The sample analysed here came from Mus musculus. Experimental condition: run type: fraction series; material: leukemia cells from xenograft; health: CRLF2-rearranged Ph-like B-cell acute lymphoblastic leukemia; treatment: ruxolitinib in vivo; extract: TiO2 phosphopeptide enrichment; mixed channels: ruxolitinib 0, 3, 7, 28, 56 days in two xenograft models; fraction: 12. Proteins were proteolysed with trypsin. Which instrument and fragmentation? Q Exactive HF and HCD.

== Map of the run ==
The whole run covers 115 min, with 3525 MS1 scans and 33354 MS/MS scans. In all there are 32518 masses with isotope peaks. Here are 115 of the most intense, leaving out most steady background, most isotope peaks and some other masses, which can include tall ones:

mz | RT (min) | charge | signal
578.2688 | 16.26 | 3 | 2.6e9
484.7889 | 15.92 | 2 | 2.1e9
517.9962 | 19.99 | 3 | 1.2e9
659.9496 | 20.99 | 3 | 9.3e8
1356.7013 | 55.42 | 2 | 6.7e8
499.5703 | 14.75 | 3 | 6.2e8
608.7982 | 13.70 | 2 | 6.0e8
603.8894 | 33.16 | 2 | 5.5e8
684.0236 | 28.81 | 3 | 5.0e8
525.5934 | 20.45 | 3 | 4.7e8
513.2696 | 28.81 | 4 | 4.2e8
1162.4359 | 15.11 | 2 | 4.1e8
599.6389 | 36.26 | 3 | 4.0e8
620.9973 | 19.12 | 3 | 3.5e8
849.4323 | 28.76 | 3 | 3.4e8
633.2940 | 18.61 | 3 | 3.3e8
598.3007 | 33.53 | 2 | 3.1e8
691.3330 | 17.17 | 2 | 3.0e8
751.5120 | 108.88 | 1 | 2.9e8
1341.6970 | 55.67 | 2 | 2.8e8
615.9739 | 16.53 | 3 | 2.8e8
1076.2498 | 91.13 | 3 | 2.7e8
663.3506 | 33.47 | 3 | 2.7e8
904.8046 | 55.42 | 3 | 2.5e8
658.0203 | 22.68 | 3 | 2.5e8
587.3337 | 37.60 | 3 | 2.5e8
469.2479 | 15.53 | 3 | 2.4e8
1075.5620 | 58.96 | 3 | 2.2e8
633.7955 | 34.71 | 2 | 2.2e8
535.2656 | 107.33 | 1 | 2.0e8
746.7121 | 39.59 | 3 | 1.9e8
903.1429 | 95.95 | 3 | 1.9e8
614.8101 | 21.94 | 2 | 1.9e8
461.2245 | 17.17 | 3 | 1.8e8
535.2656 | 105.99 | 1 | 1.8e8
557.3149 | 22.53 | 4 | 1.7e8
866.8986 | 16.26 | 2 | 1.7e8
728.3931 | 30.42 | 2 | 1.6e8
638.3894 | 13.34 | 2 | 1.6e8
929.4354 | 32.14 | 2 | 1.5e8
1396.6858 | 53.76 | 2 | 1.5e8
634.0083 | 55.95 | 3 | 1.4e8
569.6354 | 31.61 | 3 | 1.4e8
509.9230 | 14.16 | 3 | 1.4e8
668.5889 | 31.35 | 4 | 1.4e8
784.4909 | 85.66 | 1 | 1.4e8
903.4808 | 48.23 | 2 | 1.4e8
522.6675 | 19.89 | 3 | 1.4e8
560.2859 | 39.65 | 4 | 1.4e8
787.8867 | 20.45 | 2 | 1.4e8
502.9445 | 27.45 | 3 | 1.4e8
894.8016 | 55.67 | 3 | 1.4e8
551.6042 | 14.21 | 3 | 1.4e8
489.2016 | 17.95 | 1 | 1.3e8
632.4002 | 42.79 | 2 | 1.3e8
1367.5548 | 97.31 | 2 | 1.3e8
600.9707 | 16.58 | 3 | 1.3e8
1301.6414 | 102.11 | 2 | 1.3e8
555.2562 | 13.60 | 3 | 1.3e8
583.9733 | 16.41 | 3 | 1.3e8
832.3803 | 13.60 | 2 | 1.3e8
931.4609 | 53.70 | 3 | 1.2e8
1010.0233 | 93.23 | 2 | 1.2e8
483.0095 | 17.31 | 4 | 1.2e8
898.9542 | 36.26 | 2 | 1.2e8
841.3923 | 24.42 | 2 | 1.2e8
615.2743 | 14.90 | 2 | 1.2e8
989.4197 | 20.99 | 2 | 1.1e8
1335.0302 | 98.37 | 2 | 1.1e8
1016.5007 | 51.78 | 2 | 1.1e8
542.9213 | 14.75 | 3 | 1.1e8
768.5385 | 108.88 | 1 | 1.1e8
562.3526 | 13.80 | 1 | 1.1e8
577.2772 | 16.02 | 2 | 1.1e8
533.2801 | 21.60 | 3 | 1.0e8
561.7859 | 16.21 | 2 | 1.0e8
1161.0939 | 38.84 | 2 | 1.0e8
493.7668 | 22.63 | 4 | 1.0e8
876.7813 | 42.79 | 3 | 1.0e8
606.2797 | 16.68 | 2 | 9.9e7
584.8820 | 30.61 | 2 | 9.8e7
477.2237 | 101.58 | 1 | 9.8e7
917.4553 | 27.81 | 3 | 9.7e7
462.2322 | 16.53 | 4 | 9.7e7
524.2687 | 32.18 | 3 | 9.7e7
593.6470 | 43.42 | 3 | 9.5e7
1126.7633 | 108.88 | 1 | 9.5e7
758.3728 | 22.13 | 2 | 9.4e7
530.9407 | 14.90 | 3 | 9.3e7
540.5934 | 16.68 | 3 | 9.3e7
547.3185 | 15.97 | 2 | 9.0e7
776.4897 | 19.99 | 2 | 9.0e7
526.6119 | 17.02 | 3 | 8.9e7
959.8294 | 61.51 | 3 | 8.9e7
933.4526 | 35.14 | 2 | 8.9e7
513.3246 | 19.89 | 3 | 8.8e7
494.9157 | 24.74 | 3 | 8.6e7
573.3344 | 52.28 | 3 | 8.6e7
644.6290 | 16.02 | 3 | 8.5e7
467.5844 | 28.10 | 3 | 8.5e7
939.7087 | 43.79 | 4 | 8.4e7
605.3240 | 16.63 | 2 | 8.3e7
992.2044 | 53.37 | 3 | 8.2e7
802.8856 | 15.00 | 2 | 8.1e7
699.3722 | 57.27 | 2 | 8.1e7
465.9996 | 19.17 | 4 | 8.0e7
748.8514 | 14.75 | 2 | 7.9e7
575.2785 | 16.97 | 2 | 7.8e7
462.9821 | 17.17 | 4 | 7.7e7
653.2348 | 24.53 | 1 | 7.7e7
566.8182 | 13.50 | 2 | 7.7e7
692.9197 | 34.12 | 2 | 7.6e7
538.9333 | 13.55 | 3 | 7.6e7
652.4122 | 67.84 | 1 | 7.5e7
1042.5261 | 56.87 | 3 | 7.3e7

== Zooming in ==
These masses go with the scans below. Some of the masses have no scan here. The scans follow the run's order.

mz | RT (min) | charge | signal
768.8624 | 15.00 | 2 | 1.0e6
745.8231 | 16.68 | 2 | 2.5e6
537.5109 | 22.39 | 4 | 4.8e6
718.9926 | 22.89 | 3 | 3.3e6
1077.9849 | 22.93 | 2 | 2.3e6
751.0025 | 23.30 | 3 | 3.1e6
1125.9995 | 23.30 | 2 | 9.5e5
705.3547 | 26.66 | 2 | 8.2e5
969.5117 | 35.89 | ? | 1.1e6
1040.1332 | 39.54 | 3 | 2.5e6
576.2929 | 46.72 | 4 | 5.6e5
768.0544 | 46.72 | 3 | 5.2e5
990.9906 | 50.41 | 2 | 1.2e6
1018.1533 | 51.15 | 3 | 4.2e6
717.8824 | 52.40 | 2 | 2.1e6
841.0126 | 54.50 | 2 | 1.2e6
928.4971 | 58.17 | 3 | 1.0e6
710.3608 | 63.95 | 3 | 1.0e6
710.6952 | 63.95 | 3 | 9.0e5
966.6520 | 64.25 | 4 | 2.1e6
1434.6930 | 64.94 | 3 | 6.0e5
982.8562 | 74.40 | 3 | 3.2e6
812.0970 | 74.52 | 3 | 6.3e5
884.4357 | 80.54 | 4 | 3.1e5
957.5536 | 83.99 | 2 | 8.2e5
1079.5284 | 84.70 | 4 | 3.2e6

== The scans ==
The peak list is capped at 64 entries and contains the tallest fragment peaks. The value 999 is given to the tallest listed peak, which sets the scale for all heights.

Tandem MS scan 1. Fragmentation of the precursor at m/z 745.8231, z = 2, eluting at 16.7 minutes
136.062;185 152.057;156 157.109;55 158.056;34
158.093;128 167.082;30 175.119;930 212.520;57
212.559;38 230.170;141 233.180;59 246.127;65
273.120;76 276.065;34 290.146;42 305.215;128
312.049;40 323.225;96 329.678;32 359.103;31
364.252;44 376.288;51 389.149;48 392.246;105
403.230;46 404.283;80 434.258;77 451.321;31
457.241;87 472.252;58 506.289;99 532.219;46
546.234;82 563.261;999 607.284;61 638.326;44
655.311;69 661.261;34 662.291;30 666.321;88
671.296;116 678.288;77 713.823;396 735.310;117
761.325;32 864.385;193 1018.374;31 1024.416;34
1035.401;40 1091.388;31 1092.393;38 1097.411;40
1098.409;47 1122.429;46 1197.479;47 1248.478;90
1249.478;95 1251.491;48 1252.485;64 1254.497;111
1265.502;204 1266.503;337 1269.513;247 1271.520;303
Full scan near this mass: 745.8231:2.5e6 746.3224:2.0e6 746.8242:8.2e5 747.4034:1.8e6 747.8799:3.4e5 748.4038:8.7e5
Peptide call: [TMTpro]-SNC[Carbamidomethyl]M[Oxidation]DC[Carbamidomethyl]LDR - 0.99
Identified fragments:
157.109  y1-H2O+
158.093  y1-NH3+
175.119  y1+
273.120  y2-NH3+
290.146  y2+
305.215  cleaved tag
364.252  a1+
389.149  int. DC[Carbamidomethyl]L
392.246  b1+
403.230  y3+
506.289  b2+
546.234  y4-NH3+
563.261  y4+
638.326  a3+
661.261  y5-NH3+
666.321  b3+
678.288  y5+
713.823  parent-CH4SO++
761.325  y6-CH4SO+
864.385  b5-CH4SO+
1024.416  b6-CH4SO+
1035.401  y8-CH4SO+

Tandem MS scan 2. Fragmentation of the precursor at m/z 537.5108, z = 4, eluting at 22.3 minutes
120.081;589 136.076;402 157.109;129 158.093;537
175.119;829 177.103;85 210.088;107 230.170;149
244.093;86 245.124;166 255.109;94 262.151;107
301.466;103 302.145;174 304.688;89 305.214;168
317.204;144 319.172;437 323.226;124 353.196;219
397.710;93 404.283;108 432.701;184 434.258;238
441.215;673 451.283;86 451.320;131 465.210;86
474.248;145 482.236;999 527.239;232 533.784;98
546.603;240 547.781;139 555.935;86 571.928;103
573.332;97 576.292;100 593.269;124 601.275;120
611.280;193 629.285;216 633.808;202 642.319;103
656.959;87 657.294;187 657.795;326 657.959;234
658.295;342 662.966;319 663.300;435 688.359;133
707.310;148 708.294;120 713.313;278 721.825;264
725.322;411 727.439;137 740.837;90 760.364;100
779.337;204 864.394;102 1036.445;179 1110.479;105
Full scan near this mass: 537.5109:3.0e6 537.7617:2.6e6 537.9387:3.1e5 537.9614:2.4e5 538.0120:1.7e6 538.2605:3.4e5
Peptide call: [TMTpro]-ERDQGGFGDRNEYGSR - 0.99
Identified fragments:
120.081  Imm-F
136.076  Imm-Y
157.109  y1-H2O+
158.093  y1-NH3+
175.119  y1+
244.093  int. DQ
245.124  y2-NH3+
262.151  y2+
302.145  y3-NH3+
305.214  cleaved tag
319.172  y3+
353.196  b3++
432.701  y7-NH3++
434.258  b1+
441.215  y7++
465.210  y4-NH3+
474.248  b6++
482.236  y4+
527.239  y9++
547.781  b7++
555.935  b12+++
571.928  y15+++
573.332  b2-NH3+
576.292  b8++
593.269  y5-H2O+
611.280  y5+
629.285  y11++
633.808  b9++
657.795  y12++
658.295  y12++ isotope
688.359  b3-NH3+
707.310  y6-H2O+
708.294  y6-NH3+
713.313  y13-NH3++
721.825  y13++
725.322  y6+
760.364  b11-NH3++
779.337  y14++
864.394  y7-NH3+
1036.445  y9-NH3+

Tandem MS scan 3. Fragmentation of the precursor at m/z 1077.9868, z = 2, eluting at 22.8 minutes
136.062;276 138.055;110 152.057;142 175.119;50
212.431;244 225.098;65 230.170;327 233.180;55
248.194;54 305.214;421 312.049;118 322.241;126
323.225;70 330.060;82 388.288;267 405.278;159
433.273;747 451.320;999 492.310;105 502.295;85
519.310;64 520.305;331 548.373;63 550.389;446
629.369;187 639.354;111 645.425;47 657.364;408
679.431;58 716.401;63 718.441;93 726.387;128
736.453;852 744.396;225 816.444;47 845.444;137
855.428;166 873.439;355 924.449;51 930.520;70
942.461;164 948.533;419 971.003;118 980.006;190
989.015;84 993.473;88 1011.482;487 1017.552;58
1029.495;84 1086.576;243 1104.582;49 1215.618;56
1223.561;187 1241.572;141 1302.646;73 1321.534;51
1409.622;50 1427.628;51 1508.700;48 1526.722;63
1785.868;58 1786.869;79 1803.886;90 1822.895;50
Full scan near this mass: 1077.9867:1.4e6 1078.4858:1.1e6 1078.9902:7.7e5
Peptide call: [TMTpro]-QSHSES[Phospho]S[Phospho]PDGEVK[TMTpro] - 0.98
Identified fragments:
225.098  int. SH
305.214  cleaved tag
405.278  a1+
433.273  b1+
451.320  y1+
492.310  a2+
502.295  b2-H2O+
520.305  b2+
550.389  y2+
629.369  a3+
639.354  b3-H2O+
657.364  b3+
679.431  y3+
716.401  a4+
718.441  y4-H2O+
726.387  b4-H2O+
736.453  y4+
744.396  b4+
845.444  a5+
855.428  b5-H2O+
873.439  b5+
930.520  y6-H2O+
942.461  b6-H3PO4+
948.533  y6+
1017.552  y7-H3PO4+
1321.534  b9-H3PO4+

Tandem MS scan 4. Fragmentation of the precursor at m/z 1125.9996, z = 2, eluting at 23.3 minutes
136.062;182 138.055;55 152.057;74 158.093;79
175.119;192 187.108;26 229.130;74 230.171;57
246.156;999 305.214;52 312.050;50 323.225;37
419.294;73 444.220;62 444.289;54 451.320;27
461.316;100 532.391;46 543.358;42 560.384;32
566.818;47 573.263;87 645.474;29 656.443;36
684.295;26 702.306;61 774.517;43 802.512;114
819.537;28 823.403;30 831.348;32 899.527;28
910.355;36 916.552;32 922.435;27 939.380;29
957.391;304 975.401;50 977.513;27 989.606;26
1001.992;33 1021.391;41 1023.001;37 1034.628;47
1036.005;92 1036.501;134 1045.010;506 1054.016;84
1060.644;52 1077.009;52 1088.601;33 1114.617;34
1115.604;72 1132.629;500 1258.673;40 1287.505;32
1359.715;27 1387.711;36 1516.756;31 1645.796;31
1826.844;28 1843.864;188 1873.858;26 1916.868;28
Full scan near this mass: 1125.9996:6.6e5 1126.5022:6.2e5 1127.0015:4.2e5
Peptide call: [TMTpro]-RVIENTDGS[Phospho]EEEM[Oxidation]DAR - 0.99
Identified fragments:
158.093  y1-NH3+
175.119  y1+
229.130  y2-NH3+
246.156  y2+
305.214  cleaved tag
444.220  y4-CH4SO+
461.316  b1+
532.391  a2+
543.358  b2-NH3+
560.384  b2+
573.263  y5-CH4SO+
645.474  a3+
656.443  b3-NH3+
702.306  y6-CH4SO+
774.517  a4+
802.512  b4+
823.403  b12-H3PO4++
831.348  y7-CH4SO+
899.527  b5-NH3+
916.552  b5+
1021.391  y9-H3PO4+
1077.009  parent-H3PO4++
1114.617  b7-H2O+
1115.604  b7-NH3+
1132.629  b7+
1258.673  b9-H3PO4+
1387.711  b10-H3PO4+
1516.756  b11-H3PO4+
1645.796  b12-H3PO4+

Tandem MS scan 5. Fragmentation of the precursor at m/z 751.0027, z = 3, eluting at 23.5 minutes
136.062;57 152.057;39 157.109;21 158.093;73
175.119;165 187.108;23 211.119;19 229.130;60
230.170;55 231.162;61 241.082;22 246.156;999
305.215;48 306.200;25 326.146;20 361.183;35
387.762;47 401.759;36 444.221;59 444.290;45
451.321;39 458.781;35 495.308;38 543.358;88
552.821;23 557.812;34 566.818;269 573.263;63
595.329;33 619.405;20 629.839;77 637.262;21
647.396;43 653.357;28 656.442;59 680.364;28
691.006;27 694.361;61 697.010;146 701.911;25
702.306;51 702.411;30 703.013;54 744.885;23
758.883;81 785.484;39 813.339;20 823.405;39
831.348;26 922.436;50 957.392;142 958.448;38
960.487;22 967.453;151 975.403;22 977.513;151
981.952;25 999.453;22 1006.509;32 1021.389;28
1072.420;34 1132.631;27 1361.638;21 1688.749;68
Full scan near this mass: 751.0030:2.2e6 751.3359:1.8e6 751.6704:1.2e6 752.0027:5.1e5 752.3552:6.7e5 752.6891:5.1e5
Same neutral mass as scan 4, in a different charge state and at about the same time. Recurring here: scan 4's b7+, y1+ and y2+.
Peptide call: [TMTpro]-RVIENTDGS[Phospho]EEEM[Oxidation]DAR - 0.99
Identified fragments:
157.109  y1-H2O+
158.093  y1-NH3+
175.119  y1+
229.130  y2-NH3+
231.162  b1++
246.156  y2+
305.215  cleaved tag
361.183  y3+
401.759  b4++
444.221  y4-CH4SO+
458.781  b5++
543.358  b2-NH3+
557.812  b7-H2O++
566.818  b7++
573.263  y5-CH4SO+
595.329  b8++
629.839  b9-H3PO4++
637.262  y5+
656.442  b3-NH3+
694.361  b10-H3PO4++
702.306  y6-CH4SO+
758.883  b11-H3PO4++
785.484  b4-NH3+
823.405  b12-H3PO4++
831.348  y7-CH4SO+
1021.389  y9-H3PO4+
1132.631  b7+

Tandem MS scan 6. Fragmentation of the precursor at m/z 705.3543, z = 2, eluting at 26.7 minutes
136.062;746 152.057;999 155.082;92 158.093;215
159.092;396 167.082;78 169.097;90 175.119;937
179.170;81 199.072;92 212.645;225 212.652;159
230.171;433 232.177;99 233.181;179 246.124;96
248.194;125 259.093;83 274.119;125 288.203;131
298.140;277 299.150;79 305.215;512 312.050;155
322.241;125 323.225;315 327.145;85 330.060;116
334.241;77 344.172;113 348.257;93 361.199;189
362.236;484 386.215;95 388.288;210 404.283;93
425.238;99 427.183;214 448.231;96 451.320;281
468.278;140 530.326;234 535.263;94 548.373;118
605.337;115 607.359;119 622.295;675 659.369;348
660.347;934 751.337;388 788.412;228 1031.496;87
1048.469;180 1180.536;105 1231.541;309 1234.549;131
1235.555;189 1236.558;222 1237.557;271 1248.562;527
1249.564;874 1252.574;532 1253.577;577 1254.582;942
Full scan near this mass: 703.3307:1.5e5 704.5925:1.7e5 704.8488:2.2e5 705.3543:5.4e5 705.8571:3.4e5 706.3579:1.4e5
Peptide call: [TMTpro]-GPAEESSSWR - 0.99
Identified fragments:
158.093  y1-NH3+
159.092  Imm-W
175.119  y1+
298.140  int. PAE
305.215  cleaved tag
334.241  a1+
344.172  y2-NH3+
361.199  y2+
362.236  b1+
427.183  int. PAEE
448.231  y3+
530.326  b3+
535.263  y4+
622.295  y5+
659.369  b4+
751.337  y6+
788.412  b5+
1031.496  b8-H2O+
1048.469  y9+

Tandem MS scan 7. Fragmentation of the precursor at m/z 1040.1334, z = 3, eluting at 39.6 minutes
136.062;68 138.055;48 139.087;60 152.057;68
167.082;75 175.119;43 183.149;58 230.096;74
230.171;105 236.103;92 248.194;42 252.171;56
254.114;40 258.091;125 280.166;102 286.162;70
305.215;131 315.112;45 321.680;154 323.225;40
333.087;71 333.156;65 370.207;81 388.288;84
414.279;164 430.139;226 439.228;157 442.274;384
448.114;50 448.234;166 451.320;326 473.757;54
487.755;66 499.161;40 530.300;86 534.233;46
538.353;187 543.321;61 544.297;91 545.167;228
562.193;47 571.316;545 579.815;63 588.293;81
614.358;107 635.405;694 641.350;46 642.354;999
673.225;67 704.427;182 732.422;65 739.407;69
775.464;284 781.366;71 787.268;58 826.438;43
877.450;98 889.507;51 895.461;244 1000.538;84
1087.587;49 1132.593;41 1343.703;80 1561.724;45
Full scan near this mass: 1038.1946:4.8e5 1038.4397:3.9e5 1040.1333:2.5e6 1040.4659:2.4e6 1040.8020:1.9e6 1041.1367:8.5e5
Peptide call: [TMTpro]-HEAPSS[Phospho]PLAGQPC[Carbamidomethyl]GDDQNAS[Phospho]PSK[TMTpro] - 0.98
Identified fragments:
230.096  int. PC[Carbamidomethyl]-CO
258.091  int. PC[Carbamidomethyl]
286.162  b2++
305.215  cleaved tag
315.112  int. PC[Carbamidomethyl]G
321.680  b3++
333.087  int. C[Carbamidomethyl]GD
370.207  b4++
414.279  a1+
430.139  int. PC[Carbamidomethyl]GD
442.274  b1+
448.114  int. C[Carbamidomethyl]GDD
448.234  b6-H3PO4++
451.320  y1+
538.353  y2+
543.321  a2+
545.167  int. PC[Carbamidomethyl]GDD
571.316  b2+
614.358  a3+
635.405  y3+
642.354  b3+
673.225  int. PC[Carbamidomethyl]GDDQ
704.427  y4-H3PO4+
739.407  b4+
775.464  y5-H3PO4+
781.366  y12-H3PO4++
826.438  b5+
889.507  y6-H3PO4+
895.461  b6-H3PO4+
1132.593  y8-H3PO4+
1561.724  y12-H3PO4+

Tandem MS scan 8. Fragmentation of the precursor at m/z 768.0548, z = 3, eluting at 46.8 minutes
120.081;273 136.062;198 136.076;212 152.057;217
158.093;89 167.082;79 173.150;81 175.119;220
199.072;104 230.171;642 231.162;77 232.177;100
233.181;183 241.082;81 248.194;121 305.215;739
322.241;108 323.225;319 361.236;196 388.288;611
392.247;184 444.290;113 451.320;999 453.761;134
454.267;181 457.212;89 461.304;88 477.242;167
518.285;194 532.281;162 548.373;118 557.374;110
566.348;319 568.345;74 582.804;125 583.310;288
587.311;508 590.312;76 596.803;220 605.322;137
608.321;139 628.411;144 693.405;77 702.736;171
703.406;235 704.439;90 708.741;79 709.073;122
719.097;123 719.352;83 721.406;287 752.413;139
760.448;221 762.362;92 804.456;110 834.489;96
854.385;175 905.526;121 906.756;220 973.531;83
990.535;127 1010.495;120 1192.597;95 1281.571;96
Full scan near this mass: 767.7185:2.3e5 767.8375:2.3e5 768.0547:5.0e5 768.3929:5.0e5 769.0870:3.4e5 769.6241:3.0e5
Peptide call: [TMTpro]-SGS[Phospho]S[Phospho]PK[TMTpro]WTHDK[TMTpro] - 0.98
Identified fragments:
305.215  cleaved tag
392.247  b1+
451.320  y1+
518.285  b3-H3PO4+
566.348  y2+
703.406  y3+
760.448  y7++
804.456  y4+
990.535  y5+

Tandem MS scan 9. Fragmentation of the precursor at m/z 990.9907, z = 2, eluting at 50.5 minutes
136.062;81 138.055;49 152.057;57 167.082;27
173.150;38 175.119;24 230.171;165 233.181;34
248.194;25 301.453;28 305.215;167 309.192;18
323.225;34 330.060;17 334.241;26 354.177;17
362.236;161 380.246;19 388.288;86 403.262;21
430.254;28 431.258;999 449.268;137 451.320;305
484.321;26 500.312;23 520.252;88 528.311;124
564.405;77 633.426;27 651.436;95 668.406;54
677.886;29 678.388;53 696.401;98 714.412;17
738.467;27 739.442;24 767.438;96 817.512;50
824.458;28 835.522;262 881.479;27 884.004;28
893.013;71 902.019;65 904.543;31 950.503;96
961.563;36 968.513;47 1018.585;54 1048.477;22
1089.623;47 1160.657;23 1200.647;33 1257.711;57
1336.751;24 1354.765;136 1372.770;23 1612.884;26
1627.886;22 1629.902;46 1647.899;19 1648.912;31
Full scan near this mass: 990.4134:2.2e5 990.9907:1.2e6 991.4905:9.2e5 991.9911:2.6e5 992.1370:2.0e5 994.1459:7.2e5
Peptide call: [TMTpro]-GS[Phospho]PPAAGGS[Phospho]PSSLK[TMTpro] - 0.98
Identified fragments:
305.215  cleaved tag
334.241  a1+
354.177  int. PAAGG
362.236  b1+
431.258  b2-H3PO4+
451.320  y1+
528.311  b3-H3PO4+
564.405  y2+
633.426  y3-H2O+
651.436  y3+
677.886  y12-H3PO4++
696.401  b5-H3PO4+
738.467  y4+
767.438  b6-H3PO4+
817.512  y5-H2O+
824.458  b7-H3PO4+
835.522  y5+
881.479  b8-H3PO4+
904.543  y6-H3PO4+
961.563  y7-H3PO4+
1018.585  y8-H3PO4+
1048.477  b9-H3PO4+
1089.623  y9-H3PO4+
1160.657  y10-H3PO4+
1257.711  y11-H3PO4+
1354.765  y12-H3PO4+

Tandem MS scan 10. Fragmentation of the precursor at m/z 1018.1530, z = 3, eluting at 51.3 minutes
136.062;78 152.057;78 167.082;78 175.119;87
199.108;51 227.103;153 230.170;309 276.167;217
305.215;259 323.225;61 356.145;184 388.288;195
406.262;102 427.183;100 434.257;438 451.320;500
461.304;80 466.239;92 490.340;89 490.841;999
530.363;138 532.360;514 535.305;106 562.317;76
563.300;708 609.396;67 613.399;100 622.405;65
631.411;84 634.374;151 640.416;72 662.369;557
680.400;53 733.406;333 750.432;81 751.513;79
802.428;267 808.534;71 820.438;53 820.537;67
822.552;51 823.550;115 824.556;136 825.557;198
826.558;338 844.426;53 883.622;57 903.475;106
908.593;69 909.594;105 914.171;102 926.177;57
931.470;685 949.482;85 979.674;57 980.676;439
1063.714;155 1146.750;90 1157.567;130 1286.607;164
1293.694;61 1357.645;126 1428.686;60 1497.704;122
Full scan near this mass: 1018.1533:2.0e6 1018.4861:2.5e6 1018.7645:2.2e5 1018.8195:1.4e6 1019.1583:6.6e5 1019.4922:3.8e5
Peptide call: [TMTpro]-EEVAS[Phospho]EPEEAAS[Phospho]PTT[Phospho]PK[TMTpro]K[TMTpro] - 0.98
Identified fragments:
199.108  int. PT
227.103  int. EP
305.215  cleaved tag
356.145  int. EPE
406.262  a1+
427.183  int. PEEA
434.257  b1+
451.320  y1+
490.841  y3++
530.363  int. PK[TMTpro]
532.360  y4-H3PO4++
535.305  a2+
563.300  b2+
631.411  y6-H3PO4++
634.374  a3+
662.369  b3+
680.400  y6++
733.406  b4+
750.432  y8-H3PO4++
802.428  b5-H3PO4+
883.622  y2+
931.470  b6-H3PO4+
980.676  y3+
1063.714  y4-H3PO4+
1157.567  b8-H3PO4+
1286.607  b9-H3PO4+
1357.645  b10-H3PO4+
1428.686  b11-H3PO4+

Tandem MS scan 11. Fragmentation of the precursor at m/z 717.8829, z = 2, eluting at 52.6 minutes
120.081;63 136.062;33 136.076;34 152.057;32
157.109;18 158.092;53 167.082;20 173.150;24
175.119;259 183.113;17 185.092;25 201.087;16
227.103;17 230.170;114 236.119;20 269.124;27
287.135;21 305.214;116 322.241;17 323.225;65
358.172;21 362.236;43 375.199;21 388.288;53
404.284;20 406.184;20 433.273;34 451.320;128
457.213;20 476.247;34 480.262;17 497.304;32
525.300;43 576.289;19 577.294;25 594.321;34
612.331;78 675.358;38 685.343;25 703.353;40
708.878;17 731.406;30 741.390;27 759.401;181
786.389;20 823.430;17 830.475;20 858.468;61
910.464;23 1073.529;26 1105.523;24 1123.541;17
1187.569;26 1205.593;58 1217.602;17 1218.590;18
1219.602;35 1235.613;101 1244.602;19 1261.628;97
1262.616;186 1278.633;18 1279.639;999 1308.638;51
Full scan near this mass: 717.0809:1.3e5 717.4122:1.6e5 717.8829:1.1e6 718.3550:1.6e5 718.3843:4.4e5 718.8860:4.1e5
Peptide call: [TMTpro]-GYSFVTTAER - 0.99
Identified fragments:
120.081  Imm-F
136.076  Imm-Y
157.109  y1-H2O+
158.092  y1-NH3+
175.119  y1+
287.135  y2-NH3+
305.214  cleaved tag
358.172  y3-NH3+
362.236  b1+
375.199  y3+
476.247  y4+
497.304  a2+
525.300  b2+
577.294  y5+
594.321  b3-H2O+
612.331  b3+
708.878  parent-H2O++
731.406  a4+
741.390  b4-H2O+
759.401  b4+
823.430  y7+
830.475  a5+
858.468  b5+
910.464  y8+
1073.529  y9+

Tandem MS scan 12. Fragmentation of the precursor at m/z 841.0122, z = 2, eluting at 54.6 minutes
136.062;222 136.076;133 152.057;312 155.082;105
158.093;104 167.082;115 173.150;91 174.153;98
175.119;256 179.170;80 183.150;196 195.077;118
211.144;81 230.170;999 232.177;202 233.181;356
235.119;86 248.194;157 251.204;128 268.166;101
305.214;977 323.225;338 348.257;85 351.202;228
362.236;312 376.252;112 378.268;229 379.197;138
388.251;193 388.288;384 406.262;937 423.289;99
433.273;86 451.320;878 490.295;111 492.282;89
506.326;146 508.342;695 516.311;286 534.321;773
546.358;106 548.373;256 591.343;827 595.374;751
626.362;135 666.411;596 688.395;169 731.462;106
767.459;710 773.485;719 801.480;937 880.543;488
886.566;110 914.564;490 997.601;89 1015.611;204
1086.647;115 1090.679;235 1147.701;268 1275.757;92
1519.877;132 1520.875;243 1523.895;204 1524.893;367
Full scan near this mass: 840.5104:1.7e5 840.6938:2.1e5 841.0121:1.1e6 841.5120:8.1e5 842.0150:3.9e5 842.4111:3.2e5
Peptide call: [TMTpro]-TQGPILTASGK[TMTpro] - 0.99
Identified fragments:
155.082  int. GP
183.150  int. PI-CO
211.144  int. PI
268.166  int. GPI
305.214  cleaved tag
378.268  a1+
406.262  b1+
451.320  y1+
506.326  a2+
508.342  y2+
516.311  b2-H2O+
534.321  b2+
591.343  b3+
595.374  y3+
666.411  y4+
688.395  b4+
767.459  y5+
773.485  a5+
801.480  b5+
880.543  y6+
886.566  a6+
914.564  b6+
997.601  b7-H2O+
1015.611  b7+
1086.647  b8+
1090.679  y8+
1147.701  y9+
1275.757  y10+

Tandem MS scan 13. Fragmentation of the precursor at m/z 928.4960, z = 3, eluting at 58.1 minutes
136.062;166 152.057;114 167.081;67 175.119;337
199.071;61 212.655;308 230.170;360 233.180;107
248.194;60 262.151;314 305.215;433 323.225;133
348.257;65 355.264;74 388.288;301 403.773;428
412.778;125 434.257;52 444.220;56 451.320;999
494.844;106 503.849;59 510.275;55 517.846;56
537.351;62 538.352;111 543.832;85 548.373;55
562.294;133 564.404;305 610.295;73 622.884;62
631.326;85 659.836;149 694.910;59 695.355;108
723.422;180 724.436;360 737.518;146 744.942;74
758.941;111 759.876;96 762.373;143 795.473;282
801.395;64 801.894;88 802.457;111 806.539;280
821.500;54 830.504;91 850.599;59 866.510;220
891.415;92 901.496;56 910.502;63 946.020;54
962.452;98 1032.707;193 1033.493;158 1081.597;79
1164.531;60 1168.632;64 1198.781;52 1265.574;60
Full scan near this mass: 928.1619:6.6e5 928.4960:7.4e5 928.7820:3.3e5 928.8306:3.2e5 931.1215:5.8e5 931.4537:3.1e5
Peptide call: [TMTpro]-K[TMTpro]S[Phospho]PLGGGGGSGASSQAAC[Carbamidomethyl]LK[TMTpro] selected as M+1 - 0.98
Identified fragments:
305.215  cleaved tag
403.773  b2-H3PO4++
451.320  y1+
537.351  b5-H3PO4++
564.404  y2+
622.884  b8-H3PO4++
694.910  b10-H3PO4++
723.422  b11-H3PO4++
724.436  y3+
737.518  b1+
758.941  b12-H3PO4++
795.473  y4+
802.457  b13-H3PO4++
806.539  b2-H3PO4+
866.510  y5+
1081.597  y7+
1168.632  y8+

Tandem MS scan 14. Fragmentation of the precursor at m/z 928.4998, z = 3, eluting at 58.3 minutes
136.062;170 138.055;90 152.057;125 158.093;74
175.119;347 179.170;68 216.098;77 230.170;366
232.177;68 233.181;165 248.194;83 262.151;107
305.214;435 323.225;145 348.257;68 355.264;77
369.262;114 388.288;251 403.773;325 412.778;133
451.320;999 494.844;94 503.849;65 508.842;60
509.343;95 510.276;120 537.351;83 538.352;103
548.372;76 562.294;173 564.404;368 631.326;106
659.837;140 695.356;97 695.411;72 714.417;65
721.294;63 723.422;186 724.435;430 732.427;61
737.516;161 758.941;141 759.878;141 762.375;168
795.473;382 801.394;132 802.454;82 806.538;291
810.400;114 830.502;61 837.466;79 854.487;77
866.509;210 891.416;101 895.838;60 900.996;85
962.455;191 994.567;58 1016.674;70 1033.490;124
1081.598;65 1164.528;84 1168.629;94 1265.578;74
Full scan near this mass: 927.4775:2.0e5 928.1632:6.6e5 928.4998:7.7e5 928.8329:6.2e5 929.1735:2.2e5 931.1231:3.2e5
Peptide call: [TMTpro]-K[TMTpro]S[Phospho]PLGGGGGSGASSQAAC[Carbamidomethyl]LK[TMTpro] selected as M+1 - 0.99
Identified fragments:
216.098  int. SQ
305.214  cleaved tag
369.262  b1++
403.773  b2-H3PO4++
451.320  y1+
508.842  b4-H3PO4++
509.343  b4-H3PO4++ isotope
537.351  b5-H3PO4++
564.404  y2+
723.422  b11-H3PO4++
724.435  y3+
737.516  b1+
758.941  b12-H3PO4++
795.473  y4+
802.454  b13-H3PO4++
806.538  b2-H3PO4+
866.509  y5+
994.567  y6+
1016.674  b4-H3PO4+
1081.598  y7+
1168.629  y8+

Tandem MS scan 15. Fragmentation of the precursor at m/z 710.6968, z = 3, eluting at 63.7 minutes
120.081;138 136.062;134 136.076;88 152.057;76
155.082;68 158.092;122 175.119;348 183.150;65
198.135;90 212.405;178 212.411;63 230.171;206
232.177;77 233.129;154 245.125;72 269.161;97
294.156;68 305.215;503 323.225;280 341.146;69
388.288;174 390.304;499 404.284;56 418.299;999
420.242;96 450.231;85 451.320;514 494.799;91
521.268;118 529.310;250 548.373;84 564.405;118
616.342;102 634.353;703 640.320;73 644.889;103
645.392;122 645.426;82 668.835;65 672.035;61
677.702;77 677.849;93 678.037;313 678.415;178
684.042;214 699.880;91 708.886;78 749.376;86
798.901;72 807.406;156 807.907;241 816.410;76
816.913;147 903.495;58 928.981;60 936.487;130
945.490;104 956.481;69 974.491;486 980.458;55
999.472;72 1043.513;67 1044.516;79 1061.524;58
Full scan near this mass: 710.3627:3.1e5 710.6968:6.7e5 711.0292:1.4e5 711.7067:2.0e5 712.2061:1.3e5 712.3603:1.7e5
Peptide call: [TMTpro]-IPYPGRS[Phospho]PQDLASTSR selected as M+1 - 0.98
Identified fragments:
136.076  Imm-Y
155.082  int. PG
158.092  y1-NH3+
175.119  y1+
245.125  y2-NH3+
305.215  cleaved tag
341.146  int. PQD
390.304  a1+
418.299  b1+
450.231  y4+
494.799  b6++
521.268  y5+
529.310  b7-H3PO4++
616.342  y6-H2O+
634.353  y6+
677.702  parent-H3PO4+++
678.037  parent-H3PO4+++ isotope
678.415  b3+
749.376  y7+
807.406  y15-H3PO4++
807.907  y15-H3PO4++ isotope
956.481  y9-H2O+
974.491  y9+
1043.513  y10-H3PO4+
1044.516  y10-H3PO4+ isotope

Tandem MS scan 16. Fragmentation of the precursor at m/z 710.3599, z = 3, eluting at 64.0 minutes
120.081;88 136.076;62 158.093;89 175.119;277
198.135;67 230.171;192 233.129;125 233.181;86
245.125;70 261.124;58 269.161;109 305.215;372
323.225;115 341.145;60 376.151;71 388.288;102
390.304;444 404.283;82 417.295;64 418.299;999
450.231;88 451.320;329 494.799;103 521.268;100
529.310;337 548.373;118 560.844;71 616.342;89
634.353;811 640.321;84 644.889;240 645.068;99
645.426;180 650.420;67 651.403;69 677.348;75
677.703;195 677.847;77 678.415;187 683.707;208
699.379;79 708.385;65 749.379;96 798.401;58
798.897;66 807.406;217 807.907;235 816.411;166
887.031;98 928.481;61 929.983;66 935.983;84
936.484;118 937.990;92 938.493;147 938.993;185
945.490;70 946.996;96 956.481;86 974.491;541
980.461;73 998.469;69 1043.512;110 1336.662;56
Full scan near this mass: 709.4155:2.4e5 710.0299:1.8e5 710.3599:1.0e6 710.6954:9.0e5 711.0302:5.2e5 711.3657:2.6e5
Peptide call: [TMTpro]-IPYPGRS[Phospho]PQDLASTSR - 0.99
Identified fragments:
136.076  Imm-Y
158.093  y1-NH3+
175.119  y1+
233.129  int. PY-CO
245.125  y2-NH3+
261.124  int. PY
305.215  cleaved tag
341.145  int. PQD
390.304  a1+
418.299  b1+
450.231  y4+
494.799  b6++
521.268  y5+
529.310  b7-H3PO4++
616.342  y6-H2O+
634.353  y6+
650.420  a3+
677.348  y13-H3PO4++
677.703  parent-H3PO4+++
677.847  y13-H3PO4++ isotope
678.415  b3+
699.379  b10-H3PO4++
749.379  y7+
807.406  y15-H3PO4++
807.907  y15-H3PO4++ isotope
956.481  y9-H2O+
974.491  y9+
1043.512  y10-H3PO4+

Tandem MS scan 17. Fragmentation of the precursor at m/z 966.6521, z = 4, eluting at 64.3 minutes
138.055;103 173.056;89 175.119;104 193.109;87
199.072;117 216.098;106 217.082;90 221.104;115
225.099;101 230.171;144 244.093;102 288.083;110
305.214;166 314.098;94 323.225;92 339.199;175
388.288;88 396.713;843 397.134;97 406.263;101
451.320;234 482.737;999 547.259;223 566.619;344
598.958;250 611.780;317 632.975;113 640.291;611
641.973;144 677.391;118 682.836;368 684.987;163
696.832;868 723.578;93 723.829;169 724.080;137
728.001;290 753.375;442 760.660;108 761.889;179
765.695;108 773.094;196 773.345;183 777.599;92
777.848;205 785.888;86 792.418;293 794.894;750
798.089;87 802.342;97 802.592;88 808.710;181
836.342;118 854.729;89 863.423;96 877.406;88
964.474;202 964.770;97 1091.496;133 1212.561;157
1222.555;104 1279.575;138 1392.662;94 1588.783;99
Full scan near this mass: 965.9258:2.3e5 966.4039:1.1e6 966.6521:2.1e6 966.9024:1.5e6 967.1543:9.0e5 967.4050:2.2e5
Peptide call: unidentified

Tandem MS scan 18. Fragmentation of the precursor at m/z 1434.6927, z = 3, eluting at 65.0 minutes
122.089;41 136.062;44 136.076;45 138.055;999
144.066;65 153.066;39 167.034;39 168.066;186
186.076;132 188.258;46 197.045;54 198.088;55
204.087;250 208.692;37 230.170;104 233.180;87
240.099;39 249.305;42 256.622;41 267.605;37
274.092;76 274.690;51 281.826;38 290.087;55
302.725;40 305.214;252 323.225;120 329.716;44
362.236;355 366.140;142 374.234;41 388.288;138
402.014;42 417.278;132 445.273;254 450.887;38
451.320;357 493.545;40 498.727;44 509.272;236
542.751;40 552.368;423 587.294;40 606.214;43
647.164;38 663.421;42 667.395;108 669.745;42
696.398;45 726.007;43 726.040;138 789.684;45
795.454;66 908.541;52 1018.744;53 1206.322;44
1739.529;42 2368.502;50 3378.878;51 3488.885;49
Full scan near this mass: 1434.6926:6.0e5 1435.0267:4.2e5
Peptide call: no reliable match

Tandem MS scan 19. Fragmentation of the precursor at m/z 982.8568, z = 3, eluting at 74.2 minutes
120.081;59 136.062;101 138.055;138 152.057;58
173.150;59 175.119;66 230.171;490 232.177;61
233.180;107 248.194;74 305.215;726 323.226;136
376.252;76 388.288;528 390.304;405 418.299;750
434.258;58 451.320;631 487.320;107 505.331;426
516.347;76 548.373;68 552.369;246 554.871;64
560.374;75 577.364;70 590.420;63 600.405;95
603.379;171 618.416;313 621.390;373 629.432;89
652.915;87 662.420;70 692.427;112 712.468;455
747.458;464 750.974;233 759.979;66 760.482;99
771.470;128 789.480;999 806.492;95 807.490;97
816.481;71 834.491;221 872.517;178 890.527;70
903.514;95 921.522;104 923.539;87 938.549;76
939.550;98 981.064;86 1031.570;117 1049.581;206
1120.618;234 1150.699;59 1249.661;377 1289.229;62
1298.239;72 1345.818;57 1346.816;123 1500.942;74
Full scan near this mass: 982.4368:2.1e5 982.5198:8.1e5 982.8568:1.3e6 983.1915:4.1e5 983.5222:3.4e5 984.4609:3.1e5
Peptide call: [TMTpro]-ISLESSQAEPVK[TMTpro]T[Phospho]PAS[Phospho]TK[TMTpro] selected as M+1 - 0.98
Identified fragments:
305.215  cleaved tag
390.304  a1+
418.299  b1+
451.320  y1+
487.320  b2-H2O+
505.331  b2+
552.369  y2+
590.420  a3+
600.405  b3-H2O+
618.416  b3+
621.390  y3-H3PO4+
629.432  int. PVK[TMTpro]
692.427  y4-H3PO4+
747.458  b4+
789.480  y5-H3PO4+
806.492  a5+
807.490  a5+ isotope
816.481  b5-H2O+
834.491  b5+
903.514  b6-H2O+
921.522  b6+
939.550  b12++
981.064  b13-H3PO4++
1031.570  b7-H2O+
1049.581  b7+
1120.618  b8+
1249.661  b9+

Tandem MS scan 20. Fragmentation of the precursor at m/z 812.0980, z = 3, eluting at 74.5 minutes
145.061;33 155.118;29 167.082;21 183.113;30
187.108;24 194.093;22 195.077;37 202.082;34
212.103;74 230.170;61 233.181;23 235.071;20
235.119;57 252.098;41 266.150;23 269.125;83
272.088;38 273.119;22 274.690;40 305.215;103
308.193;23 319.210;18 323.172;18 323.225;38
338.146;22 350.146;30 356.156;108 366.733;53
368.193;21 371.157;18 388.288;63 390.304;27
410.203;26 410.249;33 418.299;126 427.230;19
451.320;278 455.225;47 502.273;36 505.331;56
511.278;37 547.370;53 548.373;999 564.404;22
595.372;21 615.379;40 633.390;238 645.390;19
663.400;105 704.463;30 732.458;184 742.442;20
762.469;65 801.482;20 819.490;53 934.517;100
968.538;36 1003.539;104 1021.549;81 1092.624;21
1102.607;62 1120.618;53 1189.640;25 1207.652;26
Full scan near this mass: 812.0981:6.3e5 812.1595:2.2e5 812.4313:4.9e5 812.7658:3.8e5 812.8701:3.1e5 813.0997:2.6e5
Peptide call: [TMTpro]-LSQVSDSVSGQT[Phospho]VVDPK[TMTpro] - 0.85; else [TMTpro]-LSQVSDSVS[Phospho]GQTVVDPK[TMTpro] - 0.10
The site of the modification is ambiguous.
Identified fragments (top candidate):
145.061  int. SG
187.108  int. VS
273.119  int. SGQ
274.690  y2++
305.215  cleaved tag
390.304  a1+
418.299  b1+
451.320  y1+
505.331  b2+
548.373  y2+
615.379  b3-H2O+
633.390  b3+
645.390  y3-H2O+
663.400  y3+
704.463  a4+
732.458  b4+
762.469  y4+
801.482  b5-H2O+
819.490  b5+
934.517  b6+
1003.539  b7-H2O+
1021.549  b7+
1092.624  a8+
1102.607  b8-H2O+
1120.618  b8+
1189.640  b9-H2O+
1207.652  b9+

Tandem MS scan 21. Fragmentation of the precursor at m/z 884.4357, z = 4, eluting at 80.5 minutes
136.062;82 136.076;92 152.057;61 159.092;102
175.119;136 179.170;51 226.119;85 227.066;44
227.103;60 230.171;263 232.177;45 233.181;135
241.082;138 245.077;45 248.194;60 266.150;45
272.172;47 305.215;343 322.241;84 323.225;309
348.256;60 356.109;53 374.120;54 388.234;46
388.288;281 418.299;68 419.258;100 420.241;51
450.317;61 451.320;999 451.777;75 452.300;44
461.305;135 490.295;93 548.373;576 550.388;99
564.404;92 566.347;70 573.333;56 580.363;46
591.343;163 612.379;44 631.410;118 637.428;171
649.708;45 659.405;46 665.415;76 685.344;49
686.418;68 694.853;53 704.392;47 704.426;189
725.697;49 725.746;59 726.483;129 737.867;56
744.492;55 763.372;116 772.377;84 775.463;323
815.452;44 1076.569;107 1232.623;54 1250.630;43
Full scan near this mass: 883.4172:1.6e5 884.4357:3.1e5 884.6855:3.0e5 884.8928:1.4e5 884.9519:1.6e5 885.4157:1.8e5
Peptide call: [TMTpro]-NATLAWDSSHSS[Phospho]IQNS[Phospho]PK[TMTpro]LT[Phospho]PK[TMTpro] - 0.45; else [TMTpro]-NATLAWDSS[Phospho]HSSIQNS[Phospho]PK[TMTpro]LT[Phospho]PK[TMTpro] - 0.20; else [TMTpro]-NATLAWDS[Phospho]SHSSIQNS[Phospho]PK[TMTpro]LT[Phospho]PK[TMTpro] - 0.15; else [TMTpro]-NATLAWDSSHS[Phospho]SIQNS[Phospho]PK[TMTpro]LT[Phospho]PK[TMTpro] - 0.15
The site of the modification is ambiguous.
Identified fragments (top candidate):
159.092  Imm-W
305.215  cleaved tag
419.258  b1+
451.320  y1+
490.295  b2+
548.373  y2+
573.333  b3-H2O+
591.343  b3+
631.410  y3-H3PO4+
637.428  y6-H3PO4++
685.344  b10-H2O++
686.418  y6++
704.426  b4+
737.867  b11++
744.492  y4-H3PO4+
772.377  b12-H3PO4++
775.463  b5+
1076.569  b7+
1232.623  b9-H2O+
1250.630  b9+

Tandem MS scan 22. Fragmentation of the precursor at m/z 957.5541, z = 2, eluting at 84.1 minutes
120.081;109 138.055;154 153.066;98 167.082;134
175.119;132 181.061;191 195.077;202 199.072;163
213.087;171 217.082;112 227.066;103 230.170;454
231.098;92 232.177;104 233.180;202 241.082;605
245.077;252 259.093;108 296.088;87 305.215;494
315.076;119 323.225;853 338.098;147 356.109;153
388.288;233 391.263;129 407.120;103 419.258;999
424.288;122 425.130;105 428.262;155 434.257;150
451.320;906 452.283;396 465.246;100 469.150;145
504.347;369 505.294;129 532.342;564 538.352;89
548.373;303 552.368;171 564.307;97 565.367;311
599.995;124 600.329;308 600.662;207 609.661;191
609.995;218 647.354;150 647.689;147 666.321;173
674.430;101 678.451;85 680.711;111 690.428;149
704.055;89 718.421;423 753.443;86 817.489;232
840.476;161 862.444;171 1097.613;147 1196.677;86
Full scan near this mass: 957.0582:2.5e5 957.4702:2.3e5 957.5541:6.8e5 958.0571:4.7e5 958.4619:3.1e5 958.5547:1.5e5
Peptide call: [TMTpro]-NIWVSGLSSNTK[TMTpro] - 0.99
Identified fragments:
305.215  cleaved tag
391.263  a1+
419.258  b1+
451.320  y1+
504.347  a2+
532.342  b2+
552.368  y2+
690.428  a3+
718.421  b3+
753.443  y4+
817.489  b4+
840.476  y5+
1097.613  y8+
1196.677  y9+

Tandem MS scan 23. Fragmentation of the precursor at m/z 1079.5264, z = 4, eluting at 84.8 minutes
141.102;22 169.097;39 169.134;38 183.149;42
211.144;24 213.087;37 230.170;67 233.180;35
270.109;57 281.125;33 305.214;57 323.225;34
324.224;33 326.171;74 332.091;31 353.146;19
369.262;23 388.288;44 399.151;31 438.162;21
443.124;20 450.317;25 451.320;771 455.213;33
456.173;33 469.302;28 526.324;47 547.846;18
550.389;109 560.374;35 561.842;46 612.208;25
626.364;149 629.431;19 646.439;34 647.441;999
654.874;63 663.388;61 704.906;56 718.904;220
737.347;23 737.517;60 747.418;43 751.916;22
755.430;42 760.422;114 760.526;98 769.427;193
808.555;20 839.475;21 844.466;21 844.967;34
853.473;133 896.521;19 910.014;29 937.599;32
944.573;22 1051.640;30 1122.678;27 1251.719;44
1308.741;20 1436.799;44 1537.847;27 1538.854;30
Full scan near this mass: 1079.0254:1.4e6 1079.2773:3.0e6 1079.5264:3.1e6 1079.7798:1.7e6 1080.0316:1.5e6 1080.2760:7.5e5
Peptide call: not identified

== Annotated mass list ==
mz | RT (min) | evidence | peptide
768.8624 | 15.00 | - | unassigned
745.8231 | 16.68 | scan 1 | [TMTpro]-SNC[Carbamidomethyl]M[Oxidation]DC[Carbamidomethyl]LDR
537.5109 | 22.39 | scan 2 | [TMTpro]-ERDQGGFGDRNEYGSR
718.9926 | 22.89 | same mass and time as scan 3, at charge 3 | [TMTpro]-QSHSES[Phospho]S[Phospho]PDGEVK[TMTpro]
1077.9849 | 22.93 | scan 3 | [TMTpro]-QSHSES[Phospho]S[Phospho]PDGEVK[TMTpro]
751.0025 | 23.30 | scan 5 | [TMTpro]-RVIENTDGS[Phospho]EEEM[Oxidation]DAR
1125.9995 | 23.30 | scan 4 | [TMTpro]-RVIENTDGS[Phospho]EEEM[Oxidation]DAR
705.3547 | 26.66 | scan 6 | [TMTpro]-GPAEESSSWR
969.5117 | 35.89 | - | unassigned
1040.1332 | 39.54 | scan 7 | [TMTpro]-HEAPSS[Phospho]PLAGQPC[Carbamidomethyl]GDDQNAS[Phospho]PSK[TMTpro]
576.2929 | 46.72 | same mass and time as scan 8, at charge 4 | [TMTpro]-SGS[Phospho]S[Phospho]PK[TMTpro]WTHDK[TMTpro]
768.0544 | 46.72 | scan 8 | [TMTpro]-SGS[Phospho]S[Phospho]PK[TMTpro]WTHDK[TMTpro]
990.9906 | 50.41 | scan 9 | [TMTpro]-GS[Phospho]PPAAGGS[Phospho]PSSLK[TMTpro]
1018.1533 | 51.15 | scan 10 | [TMTpro]-EEVAS[Phospho]EPEEAAS[Phospho]PTT[Phospho]PK[TMTpro]K[TMTpro]
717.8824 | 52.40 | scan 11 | [TMTpro]-GYSFVTTAER
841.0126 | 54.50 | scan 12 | [TMTpro]-TQGPILTASGK[TMTpro]
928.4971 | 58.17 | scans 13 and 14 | [TMTpro]-K[TMTpro]S[Phospho]PLGGGGGSGASSQAAC[Carbamidomethyl]LK[TMTpro] selected as M+1
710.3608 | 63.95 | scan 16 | [TMTpro]-IPYPGRS[Phospho]PQDLASTSR
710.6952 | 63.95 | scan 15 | [TMTpro]-IPYPGRS[Phospho]PQDLASTSR selected as M+1
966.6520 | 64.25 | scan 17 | unassigned
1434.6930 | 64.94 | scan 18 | unassigned
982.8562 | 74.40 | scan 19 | [TMTpro]-ISLESSQAEPVK[TMTpro]T[Phospho]PAS[Phospho]TK[TMTpro] selected as M+1
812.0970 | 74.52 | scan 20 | [TMTpro]-LSQVSDSVSGQT[Phospho]VVDPK[TMTpro] (site uncertain)
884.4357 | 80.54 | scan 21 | [TMTpro]-NATLAWDSSHSS[Phospho]IQNS[Phospho]PK[TMTpro]LT[Phospho]PK[TMTpro] (site uncertain)
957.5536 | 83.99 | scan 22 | [TMTpro]-NIWVSGLSSNTK[TMTpro]
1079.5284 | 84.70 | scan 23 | unassigned